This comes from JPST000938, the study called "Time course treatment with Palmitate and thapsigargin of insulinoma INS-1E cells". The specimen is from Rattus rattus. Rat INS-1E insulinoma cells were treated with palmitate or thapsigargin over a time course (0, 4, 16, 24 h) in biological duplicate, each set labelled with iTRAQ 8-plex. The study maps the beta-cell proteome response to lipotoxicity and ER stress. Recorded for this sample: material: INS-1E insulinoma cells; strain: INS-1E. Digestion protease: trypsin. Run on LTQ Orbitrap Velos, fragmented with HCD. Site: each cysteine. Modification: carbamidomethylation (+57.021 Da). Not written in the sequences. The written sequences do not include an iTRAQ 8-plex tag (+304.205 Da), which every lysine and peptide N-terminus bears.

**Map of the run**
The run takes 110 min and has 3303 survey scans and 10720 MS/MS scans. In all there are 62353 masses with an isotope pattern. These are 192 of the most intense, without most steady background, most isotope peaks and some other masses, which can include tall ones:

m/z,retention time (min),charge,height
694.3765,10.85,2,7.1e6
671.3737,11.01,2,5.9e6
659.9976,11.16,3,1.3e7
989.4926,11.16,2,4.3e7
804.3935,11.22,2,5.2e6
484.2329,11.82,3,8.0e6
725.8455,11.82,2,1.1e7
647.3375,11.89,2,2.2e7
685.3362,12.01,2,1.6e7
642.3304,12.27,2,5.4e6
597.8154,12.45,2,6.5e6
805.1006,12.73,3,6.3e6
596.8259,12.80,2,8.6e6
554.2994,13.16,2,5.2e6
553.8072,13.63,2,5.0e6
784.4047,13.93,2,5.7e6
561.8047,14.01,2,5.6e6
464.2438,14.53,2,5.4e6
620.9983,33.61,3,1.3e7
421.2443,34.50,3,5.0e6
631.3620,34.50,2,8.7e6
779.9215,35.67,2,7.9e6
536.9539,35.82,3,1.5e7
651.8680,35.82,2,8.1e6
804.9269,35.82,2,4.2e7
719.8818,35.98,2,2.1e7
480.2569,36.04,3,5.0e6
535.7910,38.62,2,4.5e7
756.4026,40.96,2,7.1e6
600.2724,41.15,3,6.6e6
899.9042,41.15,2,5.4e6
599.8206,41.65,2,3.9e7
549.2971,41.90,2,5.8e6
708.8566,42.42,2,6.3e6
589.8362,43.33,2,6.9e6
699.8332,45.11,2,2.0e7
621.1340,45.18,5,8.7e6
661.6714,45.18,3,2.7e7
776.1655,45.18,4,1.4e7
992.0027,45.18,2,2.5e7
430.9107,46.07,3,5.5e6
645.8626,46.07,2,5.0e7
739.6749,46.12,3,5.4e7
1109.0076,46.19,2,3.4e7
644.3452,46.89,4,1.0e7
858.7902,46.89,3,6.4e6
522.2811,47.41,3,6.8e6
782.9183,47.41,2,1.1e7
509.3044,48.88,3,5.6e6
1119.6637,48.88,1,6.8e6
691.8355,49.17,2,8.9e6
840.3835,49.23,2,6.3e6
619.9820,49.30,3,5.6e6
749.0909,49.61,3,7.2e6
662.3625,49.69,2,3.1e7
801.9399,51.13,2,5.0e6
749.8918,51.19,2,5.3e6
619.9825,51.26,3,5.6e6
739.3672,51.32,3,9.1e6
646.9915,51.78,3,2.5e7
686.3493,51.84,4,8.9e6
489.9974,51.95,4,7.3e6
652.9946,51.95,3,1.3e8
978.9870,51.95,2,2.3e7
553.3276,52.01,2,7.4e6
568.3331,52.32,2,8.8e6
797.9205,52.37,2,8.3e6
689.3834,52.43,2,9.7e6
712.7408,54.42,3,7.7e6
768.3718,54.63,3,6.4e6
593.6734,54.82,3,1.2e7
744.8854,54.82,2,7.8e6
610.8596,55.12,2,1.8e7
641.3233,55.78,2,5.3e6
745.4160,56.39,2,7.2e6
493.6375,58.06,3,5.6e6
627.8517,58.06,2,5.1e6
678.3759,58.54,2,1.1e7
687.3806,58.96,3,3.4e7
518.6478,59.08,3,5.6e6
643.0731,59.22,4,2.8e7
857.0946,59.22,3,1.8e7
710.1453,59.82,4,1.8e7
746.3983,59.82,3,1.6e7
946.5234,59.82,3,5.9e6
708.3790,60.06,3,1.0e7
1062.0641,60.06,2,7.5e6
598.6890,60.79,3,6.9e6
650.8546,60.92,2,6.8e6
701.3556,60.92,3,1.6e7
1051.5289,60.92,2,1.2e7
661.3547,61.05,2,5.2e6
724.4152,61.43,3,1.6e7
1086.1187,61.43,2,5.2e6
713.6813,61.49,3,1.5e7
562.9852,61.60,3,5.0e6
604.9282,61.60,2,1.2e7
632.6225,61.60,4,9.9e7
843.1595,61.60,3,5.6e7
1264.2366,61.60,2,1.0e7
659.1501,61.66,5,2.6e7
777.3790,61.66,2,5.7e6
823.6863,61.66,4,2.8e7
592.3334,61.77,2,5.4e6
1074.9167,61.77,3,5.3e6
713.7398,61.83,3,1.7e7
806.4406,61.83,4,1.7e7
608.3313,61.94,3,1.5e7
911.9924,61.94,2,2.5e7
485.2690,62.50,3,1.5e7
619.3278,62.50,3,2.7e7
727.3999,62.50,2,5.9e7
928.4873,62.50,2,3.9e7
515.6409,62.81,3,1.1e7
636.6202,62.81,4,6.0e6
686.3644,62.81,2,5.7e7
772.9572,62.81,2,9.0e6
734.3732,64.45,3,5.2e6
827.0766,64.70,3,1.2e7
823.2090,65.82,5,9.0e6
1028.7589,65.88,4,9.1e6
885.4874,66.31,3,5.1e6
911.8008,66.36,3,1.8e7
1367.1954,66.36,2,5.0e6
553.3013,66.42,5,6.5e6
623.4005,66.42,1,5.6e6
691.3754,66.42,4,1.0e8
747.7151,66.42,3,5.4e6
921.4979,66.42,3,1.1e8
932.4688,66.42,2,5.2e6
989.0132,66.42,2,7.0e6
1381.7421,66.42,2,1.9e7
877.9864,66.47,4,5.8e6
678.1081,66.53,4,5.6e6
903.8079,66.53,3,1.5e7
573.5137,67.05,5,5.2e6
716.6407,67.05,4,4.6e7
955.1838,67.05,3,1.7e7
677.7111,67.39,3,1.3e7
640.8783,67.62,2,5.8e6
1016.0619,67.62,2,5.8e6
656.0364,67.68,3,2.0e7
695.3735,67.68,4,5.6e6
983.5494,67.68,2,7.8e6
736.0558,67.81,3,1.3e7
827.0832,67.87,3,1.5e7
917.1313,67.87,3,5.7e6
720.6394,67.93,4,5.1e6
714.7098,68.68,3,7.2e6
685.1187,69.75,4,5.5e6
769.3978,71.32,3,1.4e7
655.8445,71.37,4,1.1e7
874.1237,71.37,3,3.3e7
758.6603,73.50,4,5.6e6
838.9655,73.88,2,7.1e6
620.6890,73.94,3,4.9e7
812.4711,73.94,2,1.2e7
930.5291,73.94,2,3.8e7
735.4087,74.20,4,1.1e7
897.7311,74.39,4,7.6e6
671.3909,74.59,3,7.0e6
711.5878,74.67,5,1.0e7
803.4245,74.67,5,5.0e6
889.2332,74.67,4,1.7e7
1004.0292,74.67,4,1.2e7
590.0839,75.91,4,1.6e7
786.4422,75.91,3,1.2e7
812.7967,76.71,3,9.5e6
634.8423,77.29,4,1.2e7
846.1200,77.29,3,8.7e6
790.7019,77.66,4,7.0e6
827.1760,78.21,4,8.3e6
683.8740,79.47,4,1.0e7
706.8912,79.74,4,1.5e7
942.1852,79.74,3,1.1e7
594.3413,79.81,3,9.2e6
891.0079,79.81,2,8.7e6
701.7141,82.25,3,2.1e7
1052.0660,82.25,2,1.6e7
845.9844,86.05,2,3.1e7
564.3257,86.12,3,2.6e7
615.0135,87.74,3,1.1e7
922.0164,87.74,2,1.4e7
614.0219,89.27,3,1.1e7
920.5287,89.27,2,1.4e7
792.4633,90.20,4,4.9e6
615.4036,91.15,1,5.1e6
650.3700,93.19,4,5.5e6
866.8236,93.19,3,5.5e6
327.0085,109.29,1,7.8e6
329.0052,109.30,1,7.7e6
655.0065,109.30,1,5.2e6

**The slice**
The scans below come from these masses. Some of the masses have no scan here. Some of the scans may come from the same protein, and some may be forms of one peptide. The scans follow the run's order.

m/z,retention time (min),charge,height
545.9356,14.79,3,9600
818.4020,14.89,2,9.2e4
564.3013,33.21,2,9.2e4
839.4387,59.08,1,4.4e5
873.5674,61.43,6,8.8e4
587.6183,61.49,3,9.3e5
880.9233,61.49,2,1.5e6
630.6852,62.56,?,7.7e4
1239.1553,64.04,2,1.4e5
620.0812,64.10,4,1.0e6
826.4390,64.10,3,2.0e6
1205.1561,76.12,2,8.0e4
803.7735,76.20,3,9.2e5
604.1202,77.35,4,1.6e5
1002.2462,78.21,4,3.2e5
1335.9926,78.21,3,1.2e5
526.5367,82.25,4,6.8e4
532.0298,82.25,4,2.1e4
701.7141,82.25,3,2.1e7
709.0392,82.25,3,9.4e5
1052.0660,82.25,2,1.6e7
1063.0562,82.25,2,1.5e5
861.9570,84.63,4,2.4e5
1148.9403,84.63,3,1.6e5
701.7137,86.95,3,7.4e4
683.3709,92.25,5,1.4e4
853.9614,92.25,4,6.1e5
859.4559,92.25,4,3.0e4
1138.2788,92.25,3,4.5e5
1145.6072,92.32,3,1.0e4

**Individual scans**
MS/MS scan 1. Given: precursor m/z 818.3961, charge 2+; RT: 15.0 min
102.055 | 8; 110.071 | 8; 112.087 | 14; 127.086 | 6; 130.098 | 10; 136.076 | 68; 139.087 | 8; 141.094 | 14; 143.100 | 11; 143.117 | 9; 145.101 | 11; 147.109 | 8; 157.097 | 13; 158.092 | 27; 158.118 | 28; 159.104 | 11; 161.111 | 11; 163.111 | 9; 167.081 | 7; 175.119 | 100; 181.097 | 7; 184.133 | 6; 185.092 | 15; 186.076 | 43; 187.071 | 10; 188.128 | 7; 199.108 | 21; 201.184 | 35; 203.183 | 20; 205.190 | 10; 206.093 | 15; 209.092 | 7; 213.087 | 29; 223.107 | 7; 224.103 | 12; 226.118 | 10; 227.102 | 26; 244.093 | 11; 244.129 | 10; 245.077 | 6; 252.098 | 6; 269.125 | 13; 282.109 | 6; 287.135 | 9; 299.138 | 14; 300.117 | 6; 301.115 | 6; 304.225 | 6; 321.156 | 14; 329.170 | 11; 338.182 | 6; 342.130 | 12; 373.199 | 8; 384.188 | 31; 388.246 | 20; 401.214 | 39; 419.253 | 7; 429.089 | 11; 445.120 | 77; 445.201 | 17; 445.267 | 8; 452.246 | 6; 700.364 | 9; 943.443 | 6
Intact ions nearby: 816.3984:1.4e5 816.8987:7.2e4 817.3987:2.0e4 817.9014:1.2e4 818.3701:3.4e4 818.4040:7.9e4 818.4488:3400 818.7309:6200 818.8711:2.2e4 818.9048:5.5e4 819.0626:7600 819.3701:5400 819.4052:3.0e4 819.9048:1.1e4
Peak identities: 175.119 y1 +R, 401.214 y3 +PE, 700.364 y6 +GIE, 943.443 y9 +GGE, 452.246 b1 +M[+15.9949], 158.092 y1-NH3, 287.135 y2-NH3, 384.188 y3-NH3, 445.267 b2-CH4SO, 244.093 int GGE, 299.138 int GPSG, 301.115 int GGEG, 102.055 E immonium, 112.087 R-NH3 immonium
Possible peptides:
* M[+15.9949]GPSGGEGIEPER	90%
From: LIM and SH3 domain protein 1 (Lasp1, Q99MZ8, Rattus norvegicus)

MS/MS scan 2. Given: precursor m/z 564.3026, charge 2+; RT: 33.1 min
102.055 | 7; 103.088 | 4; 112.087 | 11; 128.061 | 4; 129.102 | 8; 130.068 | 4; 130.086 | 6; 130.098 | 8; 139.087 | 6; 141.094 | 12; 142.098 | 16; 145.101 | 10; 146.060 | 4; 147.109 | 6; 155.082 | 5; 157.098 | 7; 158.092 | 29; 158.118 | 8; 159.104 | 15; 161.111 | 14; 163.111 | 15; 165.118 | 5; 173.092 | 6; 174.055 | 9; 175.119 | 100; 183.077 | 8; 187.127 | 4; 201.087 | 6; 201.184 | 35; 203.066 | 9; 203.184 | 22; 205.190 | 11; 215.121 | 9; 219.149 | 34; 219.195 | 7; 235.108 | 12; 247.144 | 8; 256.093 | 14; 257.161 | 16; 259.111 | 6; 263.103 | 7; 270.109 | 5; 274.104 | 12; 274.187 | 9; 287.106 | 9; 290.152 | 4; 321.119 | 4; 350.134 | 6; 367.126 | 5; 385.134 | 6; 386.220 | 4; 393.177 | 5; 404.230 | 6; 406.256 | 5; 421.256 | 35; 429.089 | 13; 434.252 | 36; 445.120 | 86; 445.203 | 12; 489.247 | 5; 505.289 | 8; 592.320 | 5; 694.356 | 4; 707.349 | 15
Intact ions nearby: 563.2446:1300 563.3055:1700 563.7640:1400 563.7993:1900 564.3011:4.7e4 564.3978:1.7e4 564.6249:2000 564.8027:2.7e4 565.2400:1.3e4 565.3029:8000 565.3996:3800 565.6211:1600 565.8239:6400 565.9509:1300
Peak identities: 175.119 y1 +R, 274.187 y2 +V, 421.256 y3 +F, 694.356 y6 +ASD, 434.252 b1 +E, 505.289 b2 +A, 592.320 b3 +S, 707.349 b4 +D, 158.092 y1-NH3, 257.161 y2-NH3, 404.230 y3-NH3, 406.256 a1, 256.093 int ASD-H2O, 274.104 int ASD, 350.134 int SDF, 102.055 E immonium, 112.087 R-NH3 immonium
Possible peptides:
* EASDFVR	99%
From: Solute carrier family 25 member 36 (Slc25a36, D4ACN9, Rattus norvegicus)

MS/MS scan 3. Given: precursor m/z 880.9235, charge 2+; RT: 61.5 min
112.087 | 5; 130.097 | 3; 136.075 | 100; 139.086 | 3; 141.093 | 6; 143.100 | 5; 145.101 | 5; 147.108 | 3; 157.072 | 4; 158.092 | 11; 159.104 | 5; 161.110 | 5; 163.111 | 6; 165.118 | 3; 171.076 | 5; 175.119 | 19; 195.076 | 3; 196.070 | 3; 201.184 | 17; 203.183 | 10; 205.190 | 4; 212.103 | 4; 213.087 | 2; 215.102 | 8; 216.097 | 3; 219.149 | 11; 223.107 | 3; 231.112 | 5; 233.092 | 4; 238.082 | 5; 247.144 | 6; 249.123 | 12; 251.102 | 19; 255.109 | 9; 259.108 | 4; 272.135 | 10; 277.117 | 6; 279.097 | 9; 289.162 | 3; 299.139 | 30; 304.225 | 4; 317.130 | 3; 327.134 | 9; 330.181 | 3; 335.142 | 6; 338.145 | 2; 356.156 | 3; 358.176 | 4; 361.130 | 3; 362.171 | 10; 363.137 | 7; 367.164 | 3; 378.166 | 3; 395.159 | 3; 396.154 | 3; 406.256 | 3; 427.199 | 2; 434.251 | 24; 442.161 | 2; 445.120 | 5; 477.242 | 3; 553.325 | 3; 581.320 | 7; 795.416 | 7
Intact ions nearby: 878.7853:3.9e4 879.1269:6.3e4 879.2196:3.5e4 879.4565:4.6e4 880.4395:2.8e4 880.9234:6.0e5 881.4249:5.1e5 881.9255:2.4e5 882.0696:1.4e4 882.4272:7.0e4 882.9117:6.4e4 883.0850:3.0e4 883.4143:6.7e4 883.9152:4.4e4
Peak identities: 175.119 y1 +R, 289.162 y2 +N, 477.242 y4 +ST, 434.251 b1 +E, 581.320 b2 +F, 795.416 b4 +VD, 158.092 y1-NH3, 272.135 y2-NH3, 406.256 a1, 553.325 a2, 362.171 int FVD, 378.166 int VDY, 442.161 int DYY, 112.087 R-NH3 immonium, 136.075 Y immonium
Possible peptides:
* EFVDYYYSTNR	99%
From: Lysine-specific demethylase PHF2 (Phf2, A0A8I5ZVJ1, Rattus norvegicus)

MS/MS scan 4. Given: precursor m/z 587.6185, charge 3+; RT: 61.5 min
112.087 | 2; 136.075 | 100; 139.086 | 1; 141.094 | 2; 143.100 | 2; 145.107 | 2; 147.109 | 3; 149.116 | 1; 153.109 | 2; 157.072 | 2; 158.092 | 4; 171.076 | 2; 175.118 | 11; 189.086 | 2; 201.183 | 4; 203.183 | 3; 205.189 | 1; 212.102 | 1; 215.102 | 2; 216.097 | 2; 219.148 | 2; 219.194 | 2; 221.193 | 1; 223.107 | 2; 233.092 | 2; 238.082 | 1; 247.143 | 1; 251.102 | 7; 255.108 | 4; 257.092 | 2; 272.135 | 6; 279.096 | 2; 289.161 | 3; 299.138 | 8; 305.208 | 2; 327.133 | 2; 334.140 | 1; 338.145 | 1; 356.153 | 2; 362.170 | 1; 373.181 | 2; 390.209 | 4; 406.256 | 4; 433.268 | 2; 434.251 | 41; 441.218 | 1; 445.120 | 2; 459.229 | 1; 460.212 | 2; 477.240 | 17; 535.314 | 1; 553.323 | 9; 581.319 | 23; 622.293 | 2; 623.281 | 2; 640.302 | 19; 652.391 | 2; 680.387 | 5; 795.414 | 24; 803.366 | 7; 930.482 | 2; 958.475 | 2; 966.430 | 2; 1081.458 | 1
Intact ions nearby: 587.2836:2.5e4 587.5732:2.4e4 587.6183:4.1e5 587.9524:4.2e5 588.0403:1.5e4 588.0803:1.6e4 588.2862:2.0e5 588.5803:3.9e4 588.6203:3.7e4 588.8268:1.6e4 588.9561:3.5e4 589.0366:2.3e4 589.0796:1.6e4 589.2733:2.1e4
The same neutral mass as scan 3, in a different charge state and at about the same time. The peaks in common include that scan's b1, b2, b4, y1, y2 and y4.
Peak identities: 175.118 y1 +R, 289.161 y2 +N, 390.209 y3 +T, 477.240 y4 +S, 640.302 y5 +Y, 803.366 y6 +Y, 966.430 y7 +Y, 1081.458 y8 +D, 434.251 b1 +E, 581.319 b2 +F, 680.387 b3 +V, 795.414 b4 +D, 958.475 b5 +Y, 158.092 y1-NH3, 272.135 y2-NH3, 373.181 y3-NH3, 459.229 y4-H2O, 460.212 y4-NH3, 622.293 y5-H2O, 623.281 y5-NH3, 406.256 a1, 553.323 a2, 652.391 a3, 930.482 a5, 171.076 int ST-H2O, 189.086 int ST, 215.102 int VD, 216.097 int TN, 219.148 int FV-CO, 223.107 int YS-CO, 233.092 int YS-H2O, 247.143 int FV, 251.102 int YS, 279.096 int DY, 299.138 int YY-CO, 327.133 int YY, 362.170 int FVD, 112.087 R-NH3 immonium, 136.075 Y immonium, 305.208 whole tag
Possible peptides:
* EFVDYYYSTNR	99%
From: Lysine-specific demethylase PHF2 (Phf2, A0A8I5ZVJ1, Rattus norvegicus)

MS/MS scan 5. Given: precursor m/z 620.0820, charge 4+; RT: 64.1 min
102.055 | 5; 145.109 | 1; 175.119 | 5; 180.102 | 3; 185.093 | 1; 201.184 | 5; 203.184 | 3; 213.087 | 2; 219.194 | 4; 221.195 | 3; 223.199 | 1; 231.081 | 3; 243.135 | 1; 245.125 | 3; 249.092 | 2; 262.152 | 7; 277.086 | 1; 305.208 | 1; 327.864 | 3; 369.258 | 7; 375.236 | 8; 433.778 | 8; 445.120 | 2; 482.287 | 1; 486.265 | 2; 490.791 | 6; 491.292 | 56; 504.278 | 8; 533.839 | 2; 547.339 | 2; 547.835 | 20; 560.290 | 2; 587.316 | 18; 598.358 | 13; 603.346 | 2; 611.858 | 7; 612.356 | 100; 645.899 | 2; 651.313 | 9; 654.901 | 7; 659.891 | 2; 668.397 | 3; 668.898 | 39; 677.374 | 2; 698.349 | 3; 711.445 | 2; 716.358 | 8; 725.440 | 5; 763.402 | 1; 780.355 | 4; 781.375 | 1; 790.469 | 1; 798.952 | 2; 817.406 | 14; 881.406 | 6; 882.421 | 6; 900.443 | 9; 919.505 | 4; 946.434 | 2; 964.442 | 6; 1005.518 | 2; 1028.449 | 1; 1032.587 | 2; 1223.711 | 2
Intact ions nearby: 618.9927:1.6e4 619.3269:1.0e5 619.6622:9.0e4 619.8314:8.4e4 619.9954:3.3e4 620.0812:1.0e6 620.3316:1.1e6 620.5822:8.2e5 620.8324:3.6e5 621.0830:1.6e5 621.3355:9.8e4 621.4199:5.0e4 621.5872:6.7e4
Peak identities: 175.119 y1 +R, 262.152 y2 +S, 375.236 y3 +I, 504.278 y4 +E, 651.313 y5 +M[+15.9949], 780.355 y6 +E, 881.406 y7 +T, 1028.449 y8 +M[+15.9949], 369.258 b1++ +K, 433.778 b2++ +E, 491.292 b3++ +D, 547.835 b4++ +L, 1223.711 b5 +E, 612.356 b5++, 668.898 b6++ +L, 725.440 b7++ +I, 798.952 b8++ +M[+15.9949], 245.125 y2-NH3, 486.265 y4-H2O, 587.316 y5-CH4SO, 716.358 y6-CH4SO, 817.406 y7-CH4SO, 964.442 y8-CH4SO, 482.287 b3-H2O++, 603.346 b5-H2O++, 659.891 b6-H2O++, 231.081 int M[+15.9949]T-H2O, 243.135 int LE, 249.092 int M[+15.9949]T, 277.086 int EM[+15.9949], 102.055 E immonium, 305.208 whole tag, 882.421 y7 isotope
Possible peptides:
* KEDLELIM[+15.9949]TEM[+15.9949]EISR	99%
From: Huntingtin interacting protein K (Hypk, A0ABK0LRE4, Rattus norvegicus)

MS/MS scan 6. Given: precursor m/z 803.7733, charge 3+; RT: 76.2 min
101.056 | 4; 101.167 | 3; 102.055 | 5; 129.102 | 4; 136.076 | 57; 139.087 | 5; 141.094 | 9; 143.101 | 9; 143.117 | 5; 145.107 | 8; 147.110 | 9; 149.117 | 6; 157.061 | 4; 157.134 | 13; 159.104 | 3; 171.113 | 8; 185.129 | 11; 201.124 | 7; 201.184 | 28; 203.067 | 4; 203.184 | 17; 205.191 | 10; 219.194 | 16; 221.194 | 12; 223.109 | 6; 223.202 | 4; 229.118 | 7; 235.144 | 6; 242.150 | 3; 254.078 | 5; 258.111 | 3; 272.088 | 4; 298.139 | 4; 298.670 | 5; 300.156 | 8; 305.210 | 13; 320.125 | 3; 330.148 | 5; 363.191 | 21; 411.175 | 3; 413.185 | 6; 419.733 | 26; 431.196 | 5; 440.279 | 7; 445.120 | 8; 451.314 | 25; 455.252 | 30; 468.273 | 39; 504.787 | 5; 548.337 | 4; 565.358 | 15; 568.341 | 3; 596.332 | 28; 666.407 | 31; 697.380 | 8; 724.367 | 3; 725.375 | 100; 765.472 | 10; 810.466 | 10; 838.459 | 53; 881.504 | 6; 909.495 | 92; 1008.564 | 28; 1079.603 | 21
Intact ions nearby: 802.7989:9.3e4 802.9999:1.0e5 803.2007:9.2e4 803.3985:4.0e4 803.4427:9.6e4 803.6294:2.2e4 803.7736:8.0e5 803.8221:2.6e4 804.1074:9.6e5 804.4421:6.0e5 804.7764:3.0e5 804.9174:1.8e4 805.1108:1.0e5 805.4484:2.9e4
Peak identities: 451.314 y1 +K, 565.358 y2 +N, 666.407 y3 +T, 765.472 y4 +V, 468.273 b1 +Y, 596.332 b2 +Q, 725.375 b3 +E, 838.459 b4 +L, 909.495 b5 +A, 1008.564 b6 +V, 1079.603 b7 +A, 548.337 y2-NH3, 440.279 a1, 568.341 a2, 697.380 a3, 810.466 a4, 881.504 a5, 143.117 int AV-CO, 157.134 int LA-CO, 171.113 int AV, 185.129 int LA, 201.124 int VT, 203.067 int DS, 229.118 int LD, 242.150 int AVA, 258.111 int QE, 300.156 int ALD, 102.055 E immonium, 136.076 Y immonium, 305.210 whole tag
Possible peptides:
* YQELAVALDSSYVTNK	99%
From: Golgin subfamily A member 2 (Golga2, Q62839, Rattus norvegicus)

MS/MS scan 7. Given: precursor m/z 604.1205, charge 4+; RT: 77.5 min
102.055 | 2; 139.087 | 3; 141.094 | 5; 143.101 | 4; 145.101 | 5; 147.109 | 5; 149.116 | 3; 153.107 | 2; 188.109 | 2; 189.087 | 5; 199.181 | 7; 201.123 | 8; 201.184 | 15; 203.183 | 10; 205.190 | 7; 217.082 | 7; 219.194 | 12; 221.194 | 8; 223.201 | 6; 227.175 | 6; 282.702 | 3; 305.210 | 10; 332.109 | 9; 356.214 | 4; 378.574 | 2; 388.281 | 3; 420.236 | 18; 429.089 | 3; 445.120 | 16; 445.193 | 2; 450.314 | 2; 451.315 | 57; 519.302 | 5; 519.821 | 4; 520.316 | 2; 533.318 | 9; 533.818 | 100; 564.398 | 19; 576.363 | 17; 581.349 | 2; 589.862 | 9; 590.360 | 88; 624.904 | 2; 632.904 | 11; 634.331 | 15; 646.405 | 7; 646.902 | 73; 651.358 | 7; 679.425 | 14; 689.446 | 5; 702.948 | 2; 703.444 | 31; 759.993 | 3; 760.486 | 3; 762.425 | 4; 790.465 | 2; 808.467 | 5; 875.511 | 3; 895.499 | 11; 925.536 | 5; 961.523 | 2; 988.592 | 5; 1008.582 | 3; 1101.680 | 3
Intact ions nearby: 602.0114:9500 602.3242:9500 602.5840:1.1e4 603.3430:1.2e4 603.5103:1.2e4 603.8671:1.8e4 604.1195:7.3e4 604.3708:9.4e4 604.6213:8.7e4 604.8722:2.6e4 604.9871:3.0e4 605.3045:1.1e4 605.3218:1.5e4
Peak identities: 451.315 y1 +K, 564.398 y2 +L, 282.702 y2++, 679.425 y3 +D, 808.467 y4 +E, 895.499 y5 +S, 1008.582 y6 +I, 420.236 b1 +D, 519.302 b2 +V, 634.331 b3 +D, 533.818 b4++ +K, 590.360 b5++ +I, 646.902 b6++ +L, 703.444 b7++ +L, 925.536 b11++, 790.465 y4-H2O, 581.349 b5-H2O++, 189.087 int SE-CO, 199.181 int IL-CO, 201.123 int IS, 217.082 int SE, 227.175 int IL, 332.109 int SED, 445.193 int ISED, 760.486 int VDKI, 102.055 E immonium, 305.210 whole tag
Possible peptides:
* DVDKILLISEDLK	99%
From: Peptidyl-prolyl cis-trans isomerase D (Ppid, Q6DGG0, Rattus norvegicus)

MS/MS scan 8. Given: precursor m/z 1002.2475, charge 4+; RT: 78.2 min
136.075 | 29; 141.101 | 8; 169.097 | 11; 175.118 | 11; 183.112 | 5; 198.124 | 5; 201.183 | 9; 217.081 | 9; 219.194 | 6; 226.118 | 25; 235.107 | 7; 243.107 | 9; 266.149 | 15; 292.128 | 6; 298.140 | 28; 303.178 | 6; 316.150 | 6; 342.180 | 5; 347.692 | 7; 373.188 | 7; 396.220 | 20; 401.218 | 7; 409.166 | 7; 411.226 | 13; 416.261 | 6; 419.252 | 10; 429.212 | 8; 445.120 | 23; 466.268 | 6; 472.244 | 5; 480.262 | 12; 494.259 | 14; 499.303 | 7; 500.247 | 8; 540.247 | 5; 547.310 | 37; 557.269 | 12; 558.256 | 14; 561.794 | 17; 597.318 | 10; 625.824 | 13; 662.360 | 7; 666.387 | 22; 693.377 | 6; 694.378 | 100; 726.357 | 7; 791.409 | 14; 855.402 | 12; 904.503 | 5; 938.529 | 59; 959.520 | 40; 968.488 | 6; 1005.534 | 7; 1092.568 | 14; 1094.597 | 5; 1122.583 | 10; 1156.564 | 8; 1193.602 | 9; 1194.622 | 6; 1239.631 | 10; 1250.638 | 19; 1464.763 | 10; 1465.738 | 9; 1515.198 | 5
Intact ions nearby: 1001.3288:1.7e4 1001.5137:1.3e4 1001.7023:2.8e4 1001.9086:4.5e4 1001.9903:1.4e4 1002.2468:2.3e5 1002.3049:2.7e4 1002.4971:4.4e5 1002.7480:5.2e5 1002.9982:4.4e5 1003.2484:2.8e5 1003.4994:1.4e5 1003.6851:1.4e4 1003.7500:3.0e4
Peak identities: 175.118 y1 +R, 303.178 y2 +Q, 416.261 y3 +I, 726.357 y5 +YM[+15.9949], 855.402 y6 +E, 968.488 y7 +I, 1156.564 y9 +ST, 419.252 b1 +N, 547.310 b2 +Q, 694.378 b3 +F, 959.520 b6 +PPA, 1122.583 b7 +Y, 1193.602 b8 +A, 1250.638 b9 +G, 499.303 y4-CH4SO, 662.360 y5-CH4SO, 791.409 y6-CH4SO, 1005.534 y8-CH4SO, 1092.568 y9-CH4SO, 1239.631 y10-CH4SO, 1515.198 y26-H2O++, 666.387 a3, 1094.597 a7, 141.101 int PA-CO, 169.097 int PA, 198.124 int QP-CO, 217.081 int SE, 226.118 int QP, 235.107 int AY, 243.107 int NQ, 266.149 int PPA, 292.128 int YAG, 298.140 int PAE, 316.150 int SEV, 342.180 int FPP, 373.188 int QFP, 411.226 int PAEL, 429.212 int PPAY, 500.247 int PPAYA, 557.269 int PPAYAG, 558.256 int PAELM[+15.9949], 136.075 Y immonium, 1194.622 b8 isotope
Possible peptides:
* NQFPPAYAGISEVNQPAELM[+15.9949]PQFSTIEYM[+15.9949]IQR	90%
From: Protein transport protein SEC23 (Sec23b, A0A8I5ZKS5, Rattus norvegicus)

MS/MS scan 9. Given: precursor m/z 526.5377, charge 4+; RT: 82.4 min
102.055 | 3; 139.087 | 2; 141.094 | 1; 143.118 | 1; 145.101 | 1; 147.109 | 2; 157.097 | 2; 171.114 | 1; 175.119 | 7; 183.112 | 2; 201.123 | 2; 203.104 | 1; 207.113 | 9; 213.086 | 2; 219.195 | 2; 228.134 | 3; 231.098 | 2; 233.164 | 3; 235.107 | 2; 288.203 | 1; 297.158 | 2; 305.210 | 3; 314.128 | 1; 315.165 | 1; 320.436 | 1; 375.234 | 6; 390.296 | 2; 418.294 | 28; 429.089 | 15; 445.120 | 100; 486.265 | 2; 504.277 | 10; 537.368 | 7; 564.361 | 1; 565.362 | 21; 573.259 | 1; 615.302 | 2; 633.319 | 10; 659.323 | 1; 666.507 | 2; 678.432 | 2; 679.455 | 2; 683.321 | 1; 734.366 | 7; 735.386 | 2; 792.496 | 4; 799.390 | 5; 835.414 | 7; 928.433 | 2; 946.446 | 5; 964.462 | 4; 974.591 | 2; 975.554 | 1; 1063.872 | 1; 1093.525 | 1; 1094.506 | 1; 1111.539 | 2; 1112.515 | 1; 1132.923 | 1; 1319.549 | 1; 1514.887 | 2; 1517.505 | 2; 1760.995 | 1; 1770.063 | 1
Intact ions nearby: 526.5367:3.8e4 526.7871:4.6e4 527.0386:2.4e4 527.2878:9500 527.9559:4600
Peak identities: 175.119 y1 +R, 288.203 y2 +L, 375.234 y3 +S, 504.277 y4 +E, 633.319 y5 +E, 734.366 y6 +T, 835.414 y7 +T, 964.462 y8 +E, 1111.539 y9 +F, 418.294 b1 +L, 565.362 b2 +F, 792.496 b5 +IGG, 486.265 y4-H2O, 615.302 y5-H2O, 946.446 y8-H2O, 1093.525 y9-H2O, 1094.506 y9-NH3, 974.591 b7-H2O, 390.296 a1, 537.368 a2, 143.118 int IG-CO, 171.114 int IG, 183.112 int LS-H2O, 201.123 int LS, 203.104 int TT, 207.113 int SF-CO, 213.086 int ET-H2O, 228.134 int IGG, 231.098 int ET, 235.107 int SF, 315.165 int GGLS, 102.055 E immonium, 305.210 whole tag
Possible peptides:
* LFIGGLSFETTEESLR	99%
From: Heterogeneous nuclear ribonucleoproteins A2/B1 (Hnrnpa2b1, A7VJC2, Rattus norvegicus)

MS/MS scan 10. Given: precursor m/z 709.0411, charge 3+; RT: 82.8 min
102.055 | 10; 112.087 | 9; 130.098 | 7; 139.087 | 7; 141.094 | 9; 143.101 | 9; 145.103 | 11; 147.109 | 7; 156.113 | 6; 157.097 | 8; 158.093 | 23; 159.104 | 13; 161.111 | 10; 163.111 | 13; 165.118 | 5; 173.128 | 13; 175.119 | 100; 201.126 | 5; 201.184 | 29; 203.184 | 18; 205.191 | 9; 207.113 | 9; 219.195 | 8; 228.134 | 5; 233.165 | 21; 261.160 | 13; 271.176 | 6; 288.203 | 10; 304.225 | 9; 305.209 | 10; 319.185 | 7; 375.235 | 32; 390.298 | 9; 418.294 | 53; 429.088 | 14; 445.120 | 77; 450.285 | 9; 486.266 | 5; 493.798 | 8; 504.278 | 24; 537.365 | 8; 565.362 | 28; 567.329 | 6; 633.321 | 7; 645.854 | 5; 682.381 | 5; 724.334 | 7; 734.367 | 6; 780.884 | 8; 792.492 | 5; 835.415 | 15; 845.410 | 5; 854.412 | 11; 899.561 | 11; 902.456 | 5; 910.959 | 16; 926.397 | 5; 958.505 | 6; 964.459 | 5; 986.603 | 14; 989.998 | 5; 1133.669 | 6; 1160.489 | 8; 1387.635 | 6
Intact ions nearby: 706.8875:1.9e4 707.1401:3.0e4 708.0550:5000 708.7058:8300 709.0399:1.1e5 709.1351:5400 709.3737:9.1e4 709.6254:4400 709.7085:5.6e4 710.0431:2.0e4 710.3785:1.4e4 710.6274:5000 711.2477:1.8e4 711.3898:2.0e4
Compared with scan 9, this peptide measures about 21.98 Da heavier. Shared peaks include that scan's b5, y1, y2, y3, y4, y5, y6 and y7.
Peak identities: 175.119 y1 +R, 288.203 y2 +L, 375.235 y3 +S, 504.278 y4 +E, 633.321 y5 +E, 734.367 y6 +T, 835.415 y7 +T, 724.334 y13++, 780.884 y14++ +I, 854.412 y15++ +F, 418.294 b1 +L, 565.362 b2 +F, 792.492 b5 +IGG, 158.093 y1-NH3, 271.176 y2-NH3, 486.266 y4-H2O, 845.410 y15-H2O++, 390.298 a1, 537.365 a2, 173.128 int LS-CO, 201.126 int LS, 228.134 int IGG, 233.165 int FI-CO, 261.160 int FI, 102.055 E immonium, 112.087 R-NH3 immonium, 305.209 whole tag
Possible peptides:
* LFIGGLSFETTEESLR with a sodium ion in place of a proton (+21.982 Da) (unlocalised)	90%
From: Heterogeneous nuclear ribonucleoproteins A2/B1 (Hnrnpa2b1, A7VJC2, Rattus norvegicus)

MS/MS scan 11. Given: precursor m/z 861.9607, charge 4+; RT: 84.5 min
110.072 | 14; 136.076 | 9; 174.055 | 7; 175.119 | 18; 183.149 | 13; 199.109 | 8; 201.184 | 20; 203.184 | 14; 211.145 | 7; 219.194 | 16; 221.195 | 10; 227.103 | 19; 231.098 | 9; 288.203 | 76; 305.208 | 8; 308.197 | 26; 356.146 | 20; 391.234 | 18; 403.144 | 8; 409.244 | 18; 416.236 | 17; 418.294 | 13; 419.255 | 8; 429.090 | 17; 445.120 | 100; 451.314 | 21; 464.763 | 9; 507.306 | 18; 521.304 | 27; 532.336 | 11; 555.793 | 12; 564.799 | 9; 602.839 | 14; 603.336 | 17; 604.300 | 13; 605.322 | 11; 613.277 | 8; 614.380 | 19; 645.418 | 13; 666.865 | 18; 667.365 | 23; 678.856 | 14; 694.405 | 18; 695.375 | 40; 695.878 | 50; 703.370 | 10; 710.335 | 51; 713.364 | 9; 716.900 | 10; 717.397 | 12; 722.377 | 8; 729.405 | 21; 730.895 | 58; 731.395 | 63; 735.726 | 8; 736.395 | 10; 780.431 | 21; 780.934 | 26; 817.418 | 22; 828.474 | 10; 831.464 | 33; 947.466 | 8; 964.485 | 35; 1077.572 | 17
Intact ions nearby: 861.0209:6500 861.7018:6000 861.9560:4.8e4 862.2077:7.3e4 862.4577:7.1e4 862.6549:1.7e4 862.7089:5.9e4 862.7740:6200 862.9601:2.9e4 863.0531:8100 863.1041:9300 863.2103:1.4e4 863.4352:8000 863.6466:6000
Peak identities: 175.119 y1 +R, 288.203 y2 +I, 604.300 y5 +NSD, 703.370 y6 +V, 817.418 y7 +N, 964.485 y8 +F, 1077.572 y9 +L, 418.294 b1 +L, 694.405 b3 +FE, 831.464 b4 +H, 416.236 b4++, 464.763 b5++ +P, 521.304 b6++ +L, 602.839 b7++ +Y, 666.865 b8++ +Q, 695.375 b9++ +G, 730.895 b10++ +A, 780.431 b11++ +V, 947.466 y8-NH3, 722.377 b10-NH3++, 308.197 int PPL, 403.144 int TEGD, 409.244 int PPLT, 613.277 int PLTEGD, 110.072 H immonium, 136.076 Y immonium, 305.208 whole tag, 603.336 b7++ isotope, 667.365 b8++ isotope, 695.878 b9++ isotope, 731.395 b10++ isotope, 780.934 b11++ isotope
Possible peptides:
* LFEHPLYQGAVPPLTEGDVLFNVNSDIR	99%
From: FAM20C (Fam20c, B1WBN7, Rattus norvegicus)

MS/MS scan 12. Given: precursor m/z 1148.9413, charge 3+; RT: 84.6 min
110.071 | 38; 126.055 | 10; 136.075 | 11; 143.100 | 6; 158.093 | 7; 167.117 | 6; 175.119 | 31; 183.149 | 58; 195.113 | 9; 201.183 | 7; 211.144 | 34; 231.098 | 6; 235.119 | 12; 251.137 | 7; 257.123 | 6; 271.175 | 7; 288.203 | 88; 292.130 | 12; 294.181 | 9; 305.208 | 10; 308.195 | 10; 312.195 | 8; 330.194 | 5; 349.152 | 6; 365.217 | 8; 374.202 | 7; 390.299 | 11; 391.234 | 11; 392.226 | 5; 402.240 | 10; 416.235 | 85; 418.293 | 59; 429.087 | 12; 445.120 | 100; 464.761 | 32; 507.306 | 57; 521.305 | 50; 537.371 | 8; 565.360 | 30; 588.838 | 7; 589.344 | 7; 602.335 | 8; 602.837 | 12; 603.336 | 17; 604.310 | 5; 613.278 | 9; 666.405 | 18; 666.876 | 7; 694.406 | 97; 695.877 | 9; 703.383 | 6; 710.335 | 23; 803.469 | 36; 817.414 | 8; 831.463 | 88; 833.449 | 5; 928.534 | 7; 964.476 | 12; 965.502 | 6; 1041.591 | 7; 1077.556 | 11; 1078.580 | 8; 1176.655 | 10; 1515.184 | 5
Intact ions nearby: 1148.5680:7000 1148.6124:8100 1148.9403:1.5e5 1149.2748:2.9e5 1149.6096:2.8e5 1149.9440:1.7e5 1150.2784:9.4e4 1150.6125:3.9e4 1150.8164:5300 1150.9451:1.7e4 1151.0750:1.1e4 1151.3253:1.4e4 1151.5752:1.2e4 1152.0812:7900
Same neutral mass as scan 11, in a different charge state and at about the same time. The peaks in common include scan 11's b8++, y1, y2, y5, y6, y7, y8 and y9.
Peak identities: 175.119 y1 +R, 288.203 y2 +I, 604.310 y5 +NSD, 703.383 y6 +V, 817.414 y7 +N, 964.476 y8 +F, 1077.556 y9 +L, 1176.655 y10 +V, 588.838 y10++, 418.293 b1 +L, 565.360 b2 +F, 694.406 b3 +E, 831.463 b4 +H, 416.235 b4++, 928.534 b5 +P, 464.761 b5++, 1041.591 b6 +L, 521.305 b6++, 602.837 b7++ +Y, 666.876 b8++ +Q, 158.093 y1-NH3, 271.175 y2-NH3, 390.299 a1, 537.371 a2, 666.405 a3, 803.469 a4, 167.117 int PP-CO, 183.149 int PL-CO, 195.113 int PP, 211.144 int PL, 231.098 int TE, 235.119 int HP, 257.123 int QGA, 292.130 int YQ, 294.181 int VPP, 308.195 int PPL, 312.195 int PLT, 349.152 int YQG, 365.217 int AVPP, 374.202 int PLY, 613.278 int PLTEGD, 110.071 H immonium, 136.075 Y immonium, 305.208 whole tag, 589.344 y10++ isotope, 603.336 b7++ isotope
Possible peptides:
* LFEHPLYQGAVPPLTEGDVLFNVNSDIR	99%
From: FAM20C (Fam20c, B1WBN7, Rattus norvegicus)

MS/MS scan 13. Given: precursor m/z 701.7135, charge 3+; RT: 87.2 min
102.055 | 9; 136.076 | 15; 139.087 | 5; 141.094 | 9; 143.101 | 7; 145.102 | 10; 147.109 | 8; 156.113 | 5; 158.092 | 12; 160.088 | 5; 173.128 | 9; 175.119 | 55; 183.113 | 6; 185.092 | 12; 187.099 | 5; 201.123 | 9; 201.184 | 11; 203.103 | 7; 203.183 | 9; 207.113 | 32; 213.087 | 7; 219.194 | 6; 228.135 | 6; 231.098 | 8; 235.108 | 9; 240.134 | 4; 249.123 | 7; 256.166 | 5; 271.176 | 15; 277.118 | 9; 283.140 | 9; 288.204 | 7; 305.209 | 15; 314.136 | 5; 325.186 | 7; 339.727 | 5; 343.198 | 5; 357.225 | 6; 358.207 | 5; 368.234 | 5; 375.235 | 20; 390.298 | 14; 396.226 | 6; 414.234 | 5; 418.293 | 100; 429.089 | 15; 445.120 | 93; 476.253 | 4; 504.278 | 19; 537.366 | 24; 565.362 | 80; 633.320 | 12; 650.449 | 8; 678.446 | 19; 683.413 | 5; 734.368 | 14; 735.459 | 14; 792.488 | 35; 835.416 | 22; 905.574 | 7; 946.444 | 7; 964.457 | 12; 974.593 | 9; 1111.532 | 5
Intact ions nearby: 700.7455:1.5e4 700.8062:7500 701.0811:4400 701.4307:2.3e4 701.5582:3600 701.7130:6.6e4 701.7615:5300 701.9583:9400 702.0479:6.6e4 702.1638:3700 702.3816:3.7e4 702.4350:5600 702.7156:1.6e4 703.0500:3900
The same neutral mass as scan 9, in a different charge state, but 5 min later. Recurring here: that scan's y2, y3, y4, y5, y6, y7, y8 and y9.
Peak identities: 175.119 y1 +R, 288.204 y2 +L, 375.235 y3 +S, 504.278 y4 +E, 633.320 y5 +E, 734.368 y6 +T, 835.416 y7 +T, 964.457 y8 +E, 1111.532 y9 +F, 418.293 b1 +L, 565.362 b2 +F, 678.446 b3 +I, 735.459 b4 +G, 792.488 b5 +G, 905.574 b6 +L, 158.092 y1-NH3, 271.176 y2-NH3, 357.225 y3-H2O, 358.207 y3-NH3, 946.444 y8-H2O, 974.593 b7-H2O, 390.298 a1, 537.366 a2, 650.449 a3, 173.128 int LS-CO, 183.113 int LS-H2O, 185.092 int TT-H2O, 201.123 int LS, 203.103 int TT, 207.113 int SF-CO, 213.087 int ET-H2O, 228.135 int IGG, 231.098 int ET, 235.108 int SF, 249.123 int FE-CO, 277.118 int FE, 102.055 E immonium, 305.209 whole tag
Possible peptides:
* LFIGGLSFETTEESLR	99%
From: Heterogeneous nuclear ribonucleoproteins A2/B1 (Hnrnpa2b1, A7VJC2, Rattus norvegicus)

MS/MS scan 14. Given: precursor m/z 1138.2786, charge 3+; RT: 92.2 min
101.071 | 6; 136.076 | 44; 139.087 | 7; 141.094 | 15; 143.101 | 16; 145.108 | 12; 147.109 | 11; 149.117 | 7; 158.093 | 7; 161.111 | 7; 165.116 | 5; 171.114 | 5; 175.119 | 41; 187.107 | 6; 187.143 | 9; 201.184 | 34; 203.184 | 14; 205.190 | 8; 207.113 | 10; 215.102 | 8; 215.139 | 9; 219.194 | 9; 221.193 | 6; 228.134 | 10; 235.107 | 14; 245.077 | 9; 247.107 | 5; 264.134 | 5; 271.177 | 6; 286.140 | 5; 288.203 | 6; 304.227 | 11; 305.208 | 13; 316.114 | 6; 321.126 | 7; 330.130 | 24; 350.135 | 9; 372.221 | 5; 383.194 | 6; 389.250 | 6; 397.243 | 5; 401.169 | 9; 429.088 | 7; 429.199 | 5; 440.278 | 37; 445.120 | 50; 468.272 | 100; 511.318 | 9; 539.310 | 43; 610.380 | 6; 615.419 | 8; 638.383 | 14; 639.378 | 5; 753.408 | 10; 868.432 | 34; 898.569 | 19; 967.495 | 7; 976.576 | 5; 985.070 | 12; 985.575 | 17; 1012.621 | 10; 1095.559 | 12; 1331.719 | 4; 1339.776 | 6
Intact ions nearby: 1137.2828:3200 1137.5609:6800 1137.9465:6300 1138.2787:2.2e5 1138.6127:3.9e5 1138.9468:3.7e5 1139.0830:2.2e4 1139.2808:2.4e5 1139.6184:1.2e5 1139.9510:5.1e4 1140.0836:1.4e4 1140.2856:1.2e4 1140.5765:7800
Peak identities: 175.119 y1 +R, 288.203 y2 +L, 389.250 y3 +T, 615.419 y5 +LL, 898.569 y8 +PSV, 1012.621 y9 +N, 985.070 y18++, 468.272 b1 +Y, 539.310 b2 +A, 638.383 b3 +V, 753.408 b4 +D, 868.432 b5 +D, 967.495 b6 +V, 1095.559 b7 +Q, 158.093 y1-NH3, 271.177 y2-NH3, 372.221 y3-NH3, 1339.776 y12-NH3, 976.576 y18-NH3++, 440.278 a1, 511.318 a2, 610.380 a3, 171.114 int AV, 187.107 int SV, 187.143 int LT-CO, 207.113 int YA-CO, 215.102 int VD, 215.139 int LT, 228.134 int VQ, 235.107 int YA, 245.077 int DE, 286.140 int AVD, 316.114 int ADE, 330.130 int VDD, 350.135 int YAD, 397.243 int PSVL, 401.169 int AVDD, 429.199 int VDDV, 101.071 Q immonium, 136.076 Y immonium, 305.208 whole tag, 639.378 b3 isotope, 985.575 y18++ isotope
Possible peptides:
* YAVDDVQYADEIASVLTSRNPSVLLTLR	99%
From: Xaa-Pro dipeptidase (Pepd, Q5I0D7, Rattus norvegicus)

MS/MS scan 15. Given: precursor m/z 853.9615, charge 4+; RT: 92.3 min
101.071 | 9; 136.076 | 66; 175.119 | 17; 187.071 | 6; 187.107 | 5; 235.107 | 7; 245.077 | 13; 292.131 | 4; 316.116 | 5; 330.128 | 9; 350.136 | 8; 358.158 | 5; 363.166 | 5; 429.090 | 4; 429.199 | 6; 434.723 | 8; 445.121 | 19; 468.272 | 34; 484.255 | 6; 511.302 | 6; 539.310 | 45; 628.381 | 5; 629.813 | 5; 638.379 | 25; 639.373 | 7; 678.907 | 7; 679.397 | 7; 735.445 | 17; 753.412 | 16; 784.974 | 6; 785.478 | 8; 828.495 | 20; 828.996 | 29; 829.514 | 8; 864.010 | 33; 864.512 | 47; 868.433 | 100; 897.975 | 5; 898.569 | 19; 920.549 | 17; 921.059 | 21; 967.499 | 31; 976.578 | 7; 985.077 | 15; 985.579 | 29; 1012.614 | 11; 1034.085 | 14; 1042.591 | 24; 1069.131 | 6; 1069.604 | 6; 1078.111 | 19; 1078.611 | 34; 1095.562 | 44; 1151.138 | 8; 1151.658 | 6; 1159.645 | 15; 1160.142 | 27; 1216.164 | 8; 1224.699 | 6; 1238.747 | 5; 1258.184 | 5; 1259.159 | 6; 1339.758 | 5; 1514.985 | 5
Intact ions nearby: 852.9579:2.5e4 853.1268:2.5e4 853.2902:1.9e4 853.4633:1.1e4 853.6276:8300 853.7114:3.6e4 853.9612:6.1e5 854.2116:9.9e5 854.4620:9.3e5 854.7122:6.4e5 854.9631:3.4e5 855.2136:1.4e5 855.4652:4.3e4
The same neutral mass as scan 14, at another charge and at about the same time. Shared peaks include scan 14's b4, b5, b6, b7, y1, y8, y9 and y18++.
Peak identities: 175.119 y1 +R, 898.569 y8, 1012.614 y9 +N, 628.381 y11++ +SR, 678.907 y12++ +T, 735.445 y13++ +L, 784.974 y14++ +V, 828.495 y15++ +S, 864.010 y16++ +A, 920.549 y17++ +I, 985.077 y18++ +E, 1042.591 y19++ +D, 1078.111 y20++ +A, 1159.645 y21++ +Y, 468.272 b1 +Y, 539.310 b2 +A, 638.379 b3 +V, 753.412 b4 +D, 868.433 b5 +D, 967.499 b6 +V, 1095.562 b7 +Q, 1238.747 y11-NH3, 1339.758 y12-NH3, 976.578 y18-NH3++, 1034.085 y19-NH3++, 1069.604 y20-NH3++, 1151.138 y21-NH3++, 187.071 int AD, 187.107 int SV, 235.107 int YA, 245.077 int DE, 292.131 int QY, 316.116 int ADE, 330.128 int VDD, 350.136 int YAD, 358.158 int DEI, 363.166 int QYA, 429.199 int VDDV, 101.071 Q immonium, 136.076 Y immonium, 639.373 b3 isotope, 679.397 y12++ isotope, 785.478 y14++ isotope, 828.996 y15++ isotope, 864.512 y16++ isotope, 921.059 y17++ isotope, 985.579 y18++ isotope, 1078.611 y20++ isotope, 1151.658 y21-NH3++ isotope, 1160.142 y21++ isotope
Possible peptides:
* YAVDDVQYADEIASVLTSRNPSVLLTLR	99%
From: Xaa-Pro dipeptidase (Pepd, Q5I0D7, Rattus norvegicus)

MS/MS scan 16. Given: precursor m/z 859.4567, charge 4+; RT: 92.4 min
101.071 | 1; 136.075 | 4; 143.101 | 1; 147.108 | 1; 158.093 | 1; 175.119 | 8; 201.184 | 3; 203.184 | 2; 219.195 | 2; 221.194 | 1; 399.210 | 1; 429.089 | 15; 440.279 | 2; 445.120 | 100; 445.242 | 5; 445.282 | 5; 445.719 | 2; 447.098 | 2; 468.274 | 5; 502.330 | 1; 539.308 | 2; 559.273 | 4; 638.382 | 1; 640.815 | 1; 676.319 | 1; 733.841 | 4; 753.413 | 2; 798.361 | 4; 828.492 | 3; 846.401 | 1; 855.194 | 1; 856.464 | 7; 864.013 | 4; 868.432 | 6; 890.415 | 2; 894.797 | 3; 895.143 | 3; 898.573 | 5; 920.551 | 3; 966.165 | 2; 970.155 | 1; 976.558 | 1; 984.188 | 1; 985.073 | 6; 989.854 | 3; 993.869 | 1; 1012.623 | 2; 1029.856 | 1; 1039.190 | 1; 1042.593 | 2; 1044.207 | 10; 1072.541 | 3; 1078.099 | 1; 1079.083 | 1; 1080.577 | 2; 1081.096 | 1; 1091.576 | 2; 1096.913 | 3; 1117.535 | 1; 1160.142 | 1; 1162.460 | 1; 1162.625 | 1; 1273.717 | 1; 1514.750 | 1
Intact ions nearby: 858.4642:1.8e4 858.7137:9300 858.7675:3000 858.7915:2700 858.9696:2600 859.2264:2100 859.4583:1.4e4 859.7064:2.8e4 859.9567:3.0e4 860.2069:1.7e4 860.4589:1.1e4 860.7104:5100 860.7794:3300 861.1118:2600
Relative to scan 15, the neutral mass is about 21.98 Da heavier. The peaks in common include that scan's y8, y9, y15++, y16++, y17++, y18++, y19++ and y20++. Moved by the same mass: scan 15's b5 to 890.415, b7 to 1117.535.
Peak identities: 175.119 y1 +R, 502.330 y4 +LTL, 898.573 y8, 1012.623 y9 +N, 828.492 y15++, 864.013 y16++ +A, 920.551 y17++ +I, 985.073 y18++ +E, 1042.593 y19++ +D, 1078.099 y20++ +A, 894.797 y24+++, 966.165 y26+++ +VD, 989.854 y27+++ +A, 468.274 b1 +Y, 539.308 b2 +A, 638.382 b3 +V, 753.413 b4 +D, 890.415 b5 +D[+21.9819], 1117.535 b7 +VQ, 158.093 y1-NH3, 976.558 y18-NH3++, 1514.750 b25-H2O++, 440.279 a1, 855.194 p-NH3++++, 101.071 Q immonium, 136.075 Y immonium, 895.143 y24+++ isotope
Possible peptides:
* YAVDDVQYADEIASVLTSRNPSVLLTLR and a sodium ion in place of a proton (+21.982 Da), position not fixed by the fragments	90%
From: Xaa-Pro dipeptidase (Pepd, Q5I0D7, Rattus norvegicus)

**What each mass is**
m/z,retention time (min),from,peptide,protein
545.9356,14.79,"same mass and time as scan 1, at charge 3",M[+15.9949]GPSGGEGIEPER,Lasp1
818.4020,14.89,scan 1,M[+15.9949]GPSGGEGIEPER,Lasp1
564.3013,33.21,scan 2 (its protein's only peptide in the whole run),EASDFVR,Slc25a36 (rests on one peptide)
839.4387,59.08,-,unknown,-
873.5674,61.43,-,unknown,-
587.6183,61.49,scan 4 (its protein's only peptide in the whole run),EFVDYYYSTNR,Phf2 (rests on one peptide)
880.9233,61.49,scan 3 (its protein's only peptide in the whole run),EFVDYYYSTNR,Phf2 (rests on one peptide)
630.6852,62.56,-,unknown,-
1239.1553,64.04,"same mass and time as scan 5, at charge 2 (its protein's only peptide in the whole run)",KEDLELIM[+15.9949]TEM[+15.9949]EISR,Hypk (rests on one peptide)
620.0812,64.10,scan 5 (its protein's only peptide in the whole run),KEDLELIM[+15.9949]TEM[+15.9949]EISR,Hypk (rests on one peptide)
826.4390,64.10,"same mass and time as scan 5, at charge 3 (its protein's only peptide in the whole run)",KEDLELIM[+15.9949]TEM[+15.9949]EISR,Hypk (rests on one peptide)
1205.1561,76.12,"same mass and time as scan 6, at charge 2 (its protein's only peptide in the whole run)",YQELAVALDSSYVTNK,Golga2 (rests on one peptide)
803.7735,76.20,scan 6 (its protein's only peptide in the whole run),YQELAVALDSSYVTNK,Golga2 (rests on one peptide)
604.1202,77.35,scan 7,DVDKILLISEDLK,Ppid
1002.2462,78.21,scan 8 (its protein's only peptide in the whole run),NQFPPAYAGISEVNQPAELM[+15.9949]PQFSTIEYM[+15.9949]IQR,Sec23b (rests on one peptide)
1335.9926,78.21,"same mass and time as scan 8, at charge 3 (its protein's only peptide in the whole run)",NQFPPAYAGISEVNQPAELM[+15.9949]PQFSTIEYM[+15.9949]IQR,Sec23b (rests on one peptide)
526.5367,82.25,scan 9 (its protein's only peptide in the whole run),LFIGGLSFETTEESLR,Hnrnpa2b1 (rests on one peptide)
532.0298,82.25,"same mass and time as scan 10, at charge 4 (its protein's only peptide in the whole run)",LFIGGLSFETTEESLR with a sodium ion in place of a proton (+21.982 Da) (unlocalised),Hnrnpa2b1 (rests on one peptide)
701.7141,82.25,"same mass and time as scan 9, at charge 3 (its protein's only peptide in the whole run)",LFIGGLSFETTEESLR,Hnrnpa2b1 (rests on one peptide)
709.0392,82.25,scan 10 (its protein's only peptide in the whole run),LFIGGLSFETTEESLR with a sodium ion in place of a proton (+21.982 Da); the site is not settled,Hnrnpa2b1 (rests on one peptide)
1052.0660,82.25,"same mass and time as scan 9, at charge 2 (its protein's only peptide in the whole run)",LFIGGLSFETTEESLR,Hnrnpa2b1 (rests on one peptide)
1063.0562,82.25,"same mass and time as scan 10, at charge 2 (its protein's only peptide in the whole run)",LFIGGLSFETTEESLR with a sodium ion in place of a proton (+21.982 Da) (unlocalised),Hnrnpa2b1 (rests on one peptide)
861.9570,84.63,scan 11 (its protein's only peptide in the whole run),LFEHPLYQGAVPPLTEGDVLFNVNSDIR,Fam20c (rests on one peptide)
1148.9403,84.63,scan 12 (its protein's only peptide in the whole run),LFEHPLYQGAVPPLTEGDVLFNVNSDIR,Fam20c (rests on one peptide)
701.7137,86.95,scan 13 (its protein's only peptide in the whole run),LFIGGLSFETTEESLR,Hnrnpa2b1 (rests on one peptide)
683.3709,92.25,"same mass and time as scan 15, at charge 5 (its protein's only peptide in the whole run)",YAVDDVQYADEIASVLTSRNPSVLLTLR,Pepd (rests on one peptide)
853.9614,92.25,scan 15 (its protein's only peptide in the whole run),YAVDDVQYADEIASVLTSRNPSVLLTLR,Pepd (rests on one peptide)
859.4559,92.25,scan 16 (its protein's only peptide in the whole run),"YAVDDVQYADEIASVLTSRNPSVLLTLR, carrying a sodium ion in place of a proton (+21.982 Da) at an undetermined site",Pepd (rests on one peptide)
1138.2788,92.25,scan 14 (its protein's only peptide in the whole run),YAVDDVQYADEIASVLTSRNPSVLLTLR,Pepd (rests on one peptide)
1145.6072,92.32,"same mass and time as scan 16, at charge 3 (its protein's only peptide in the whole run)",YAVDDVQYADEIASVLTSRNPSVLLTLR with a sodium ion in place of a proton (+21.982 Da) (unlocalised),Pepd (rests on one peptide)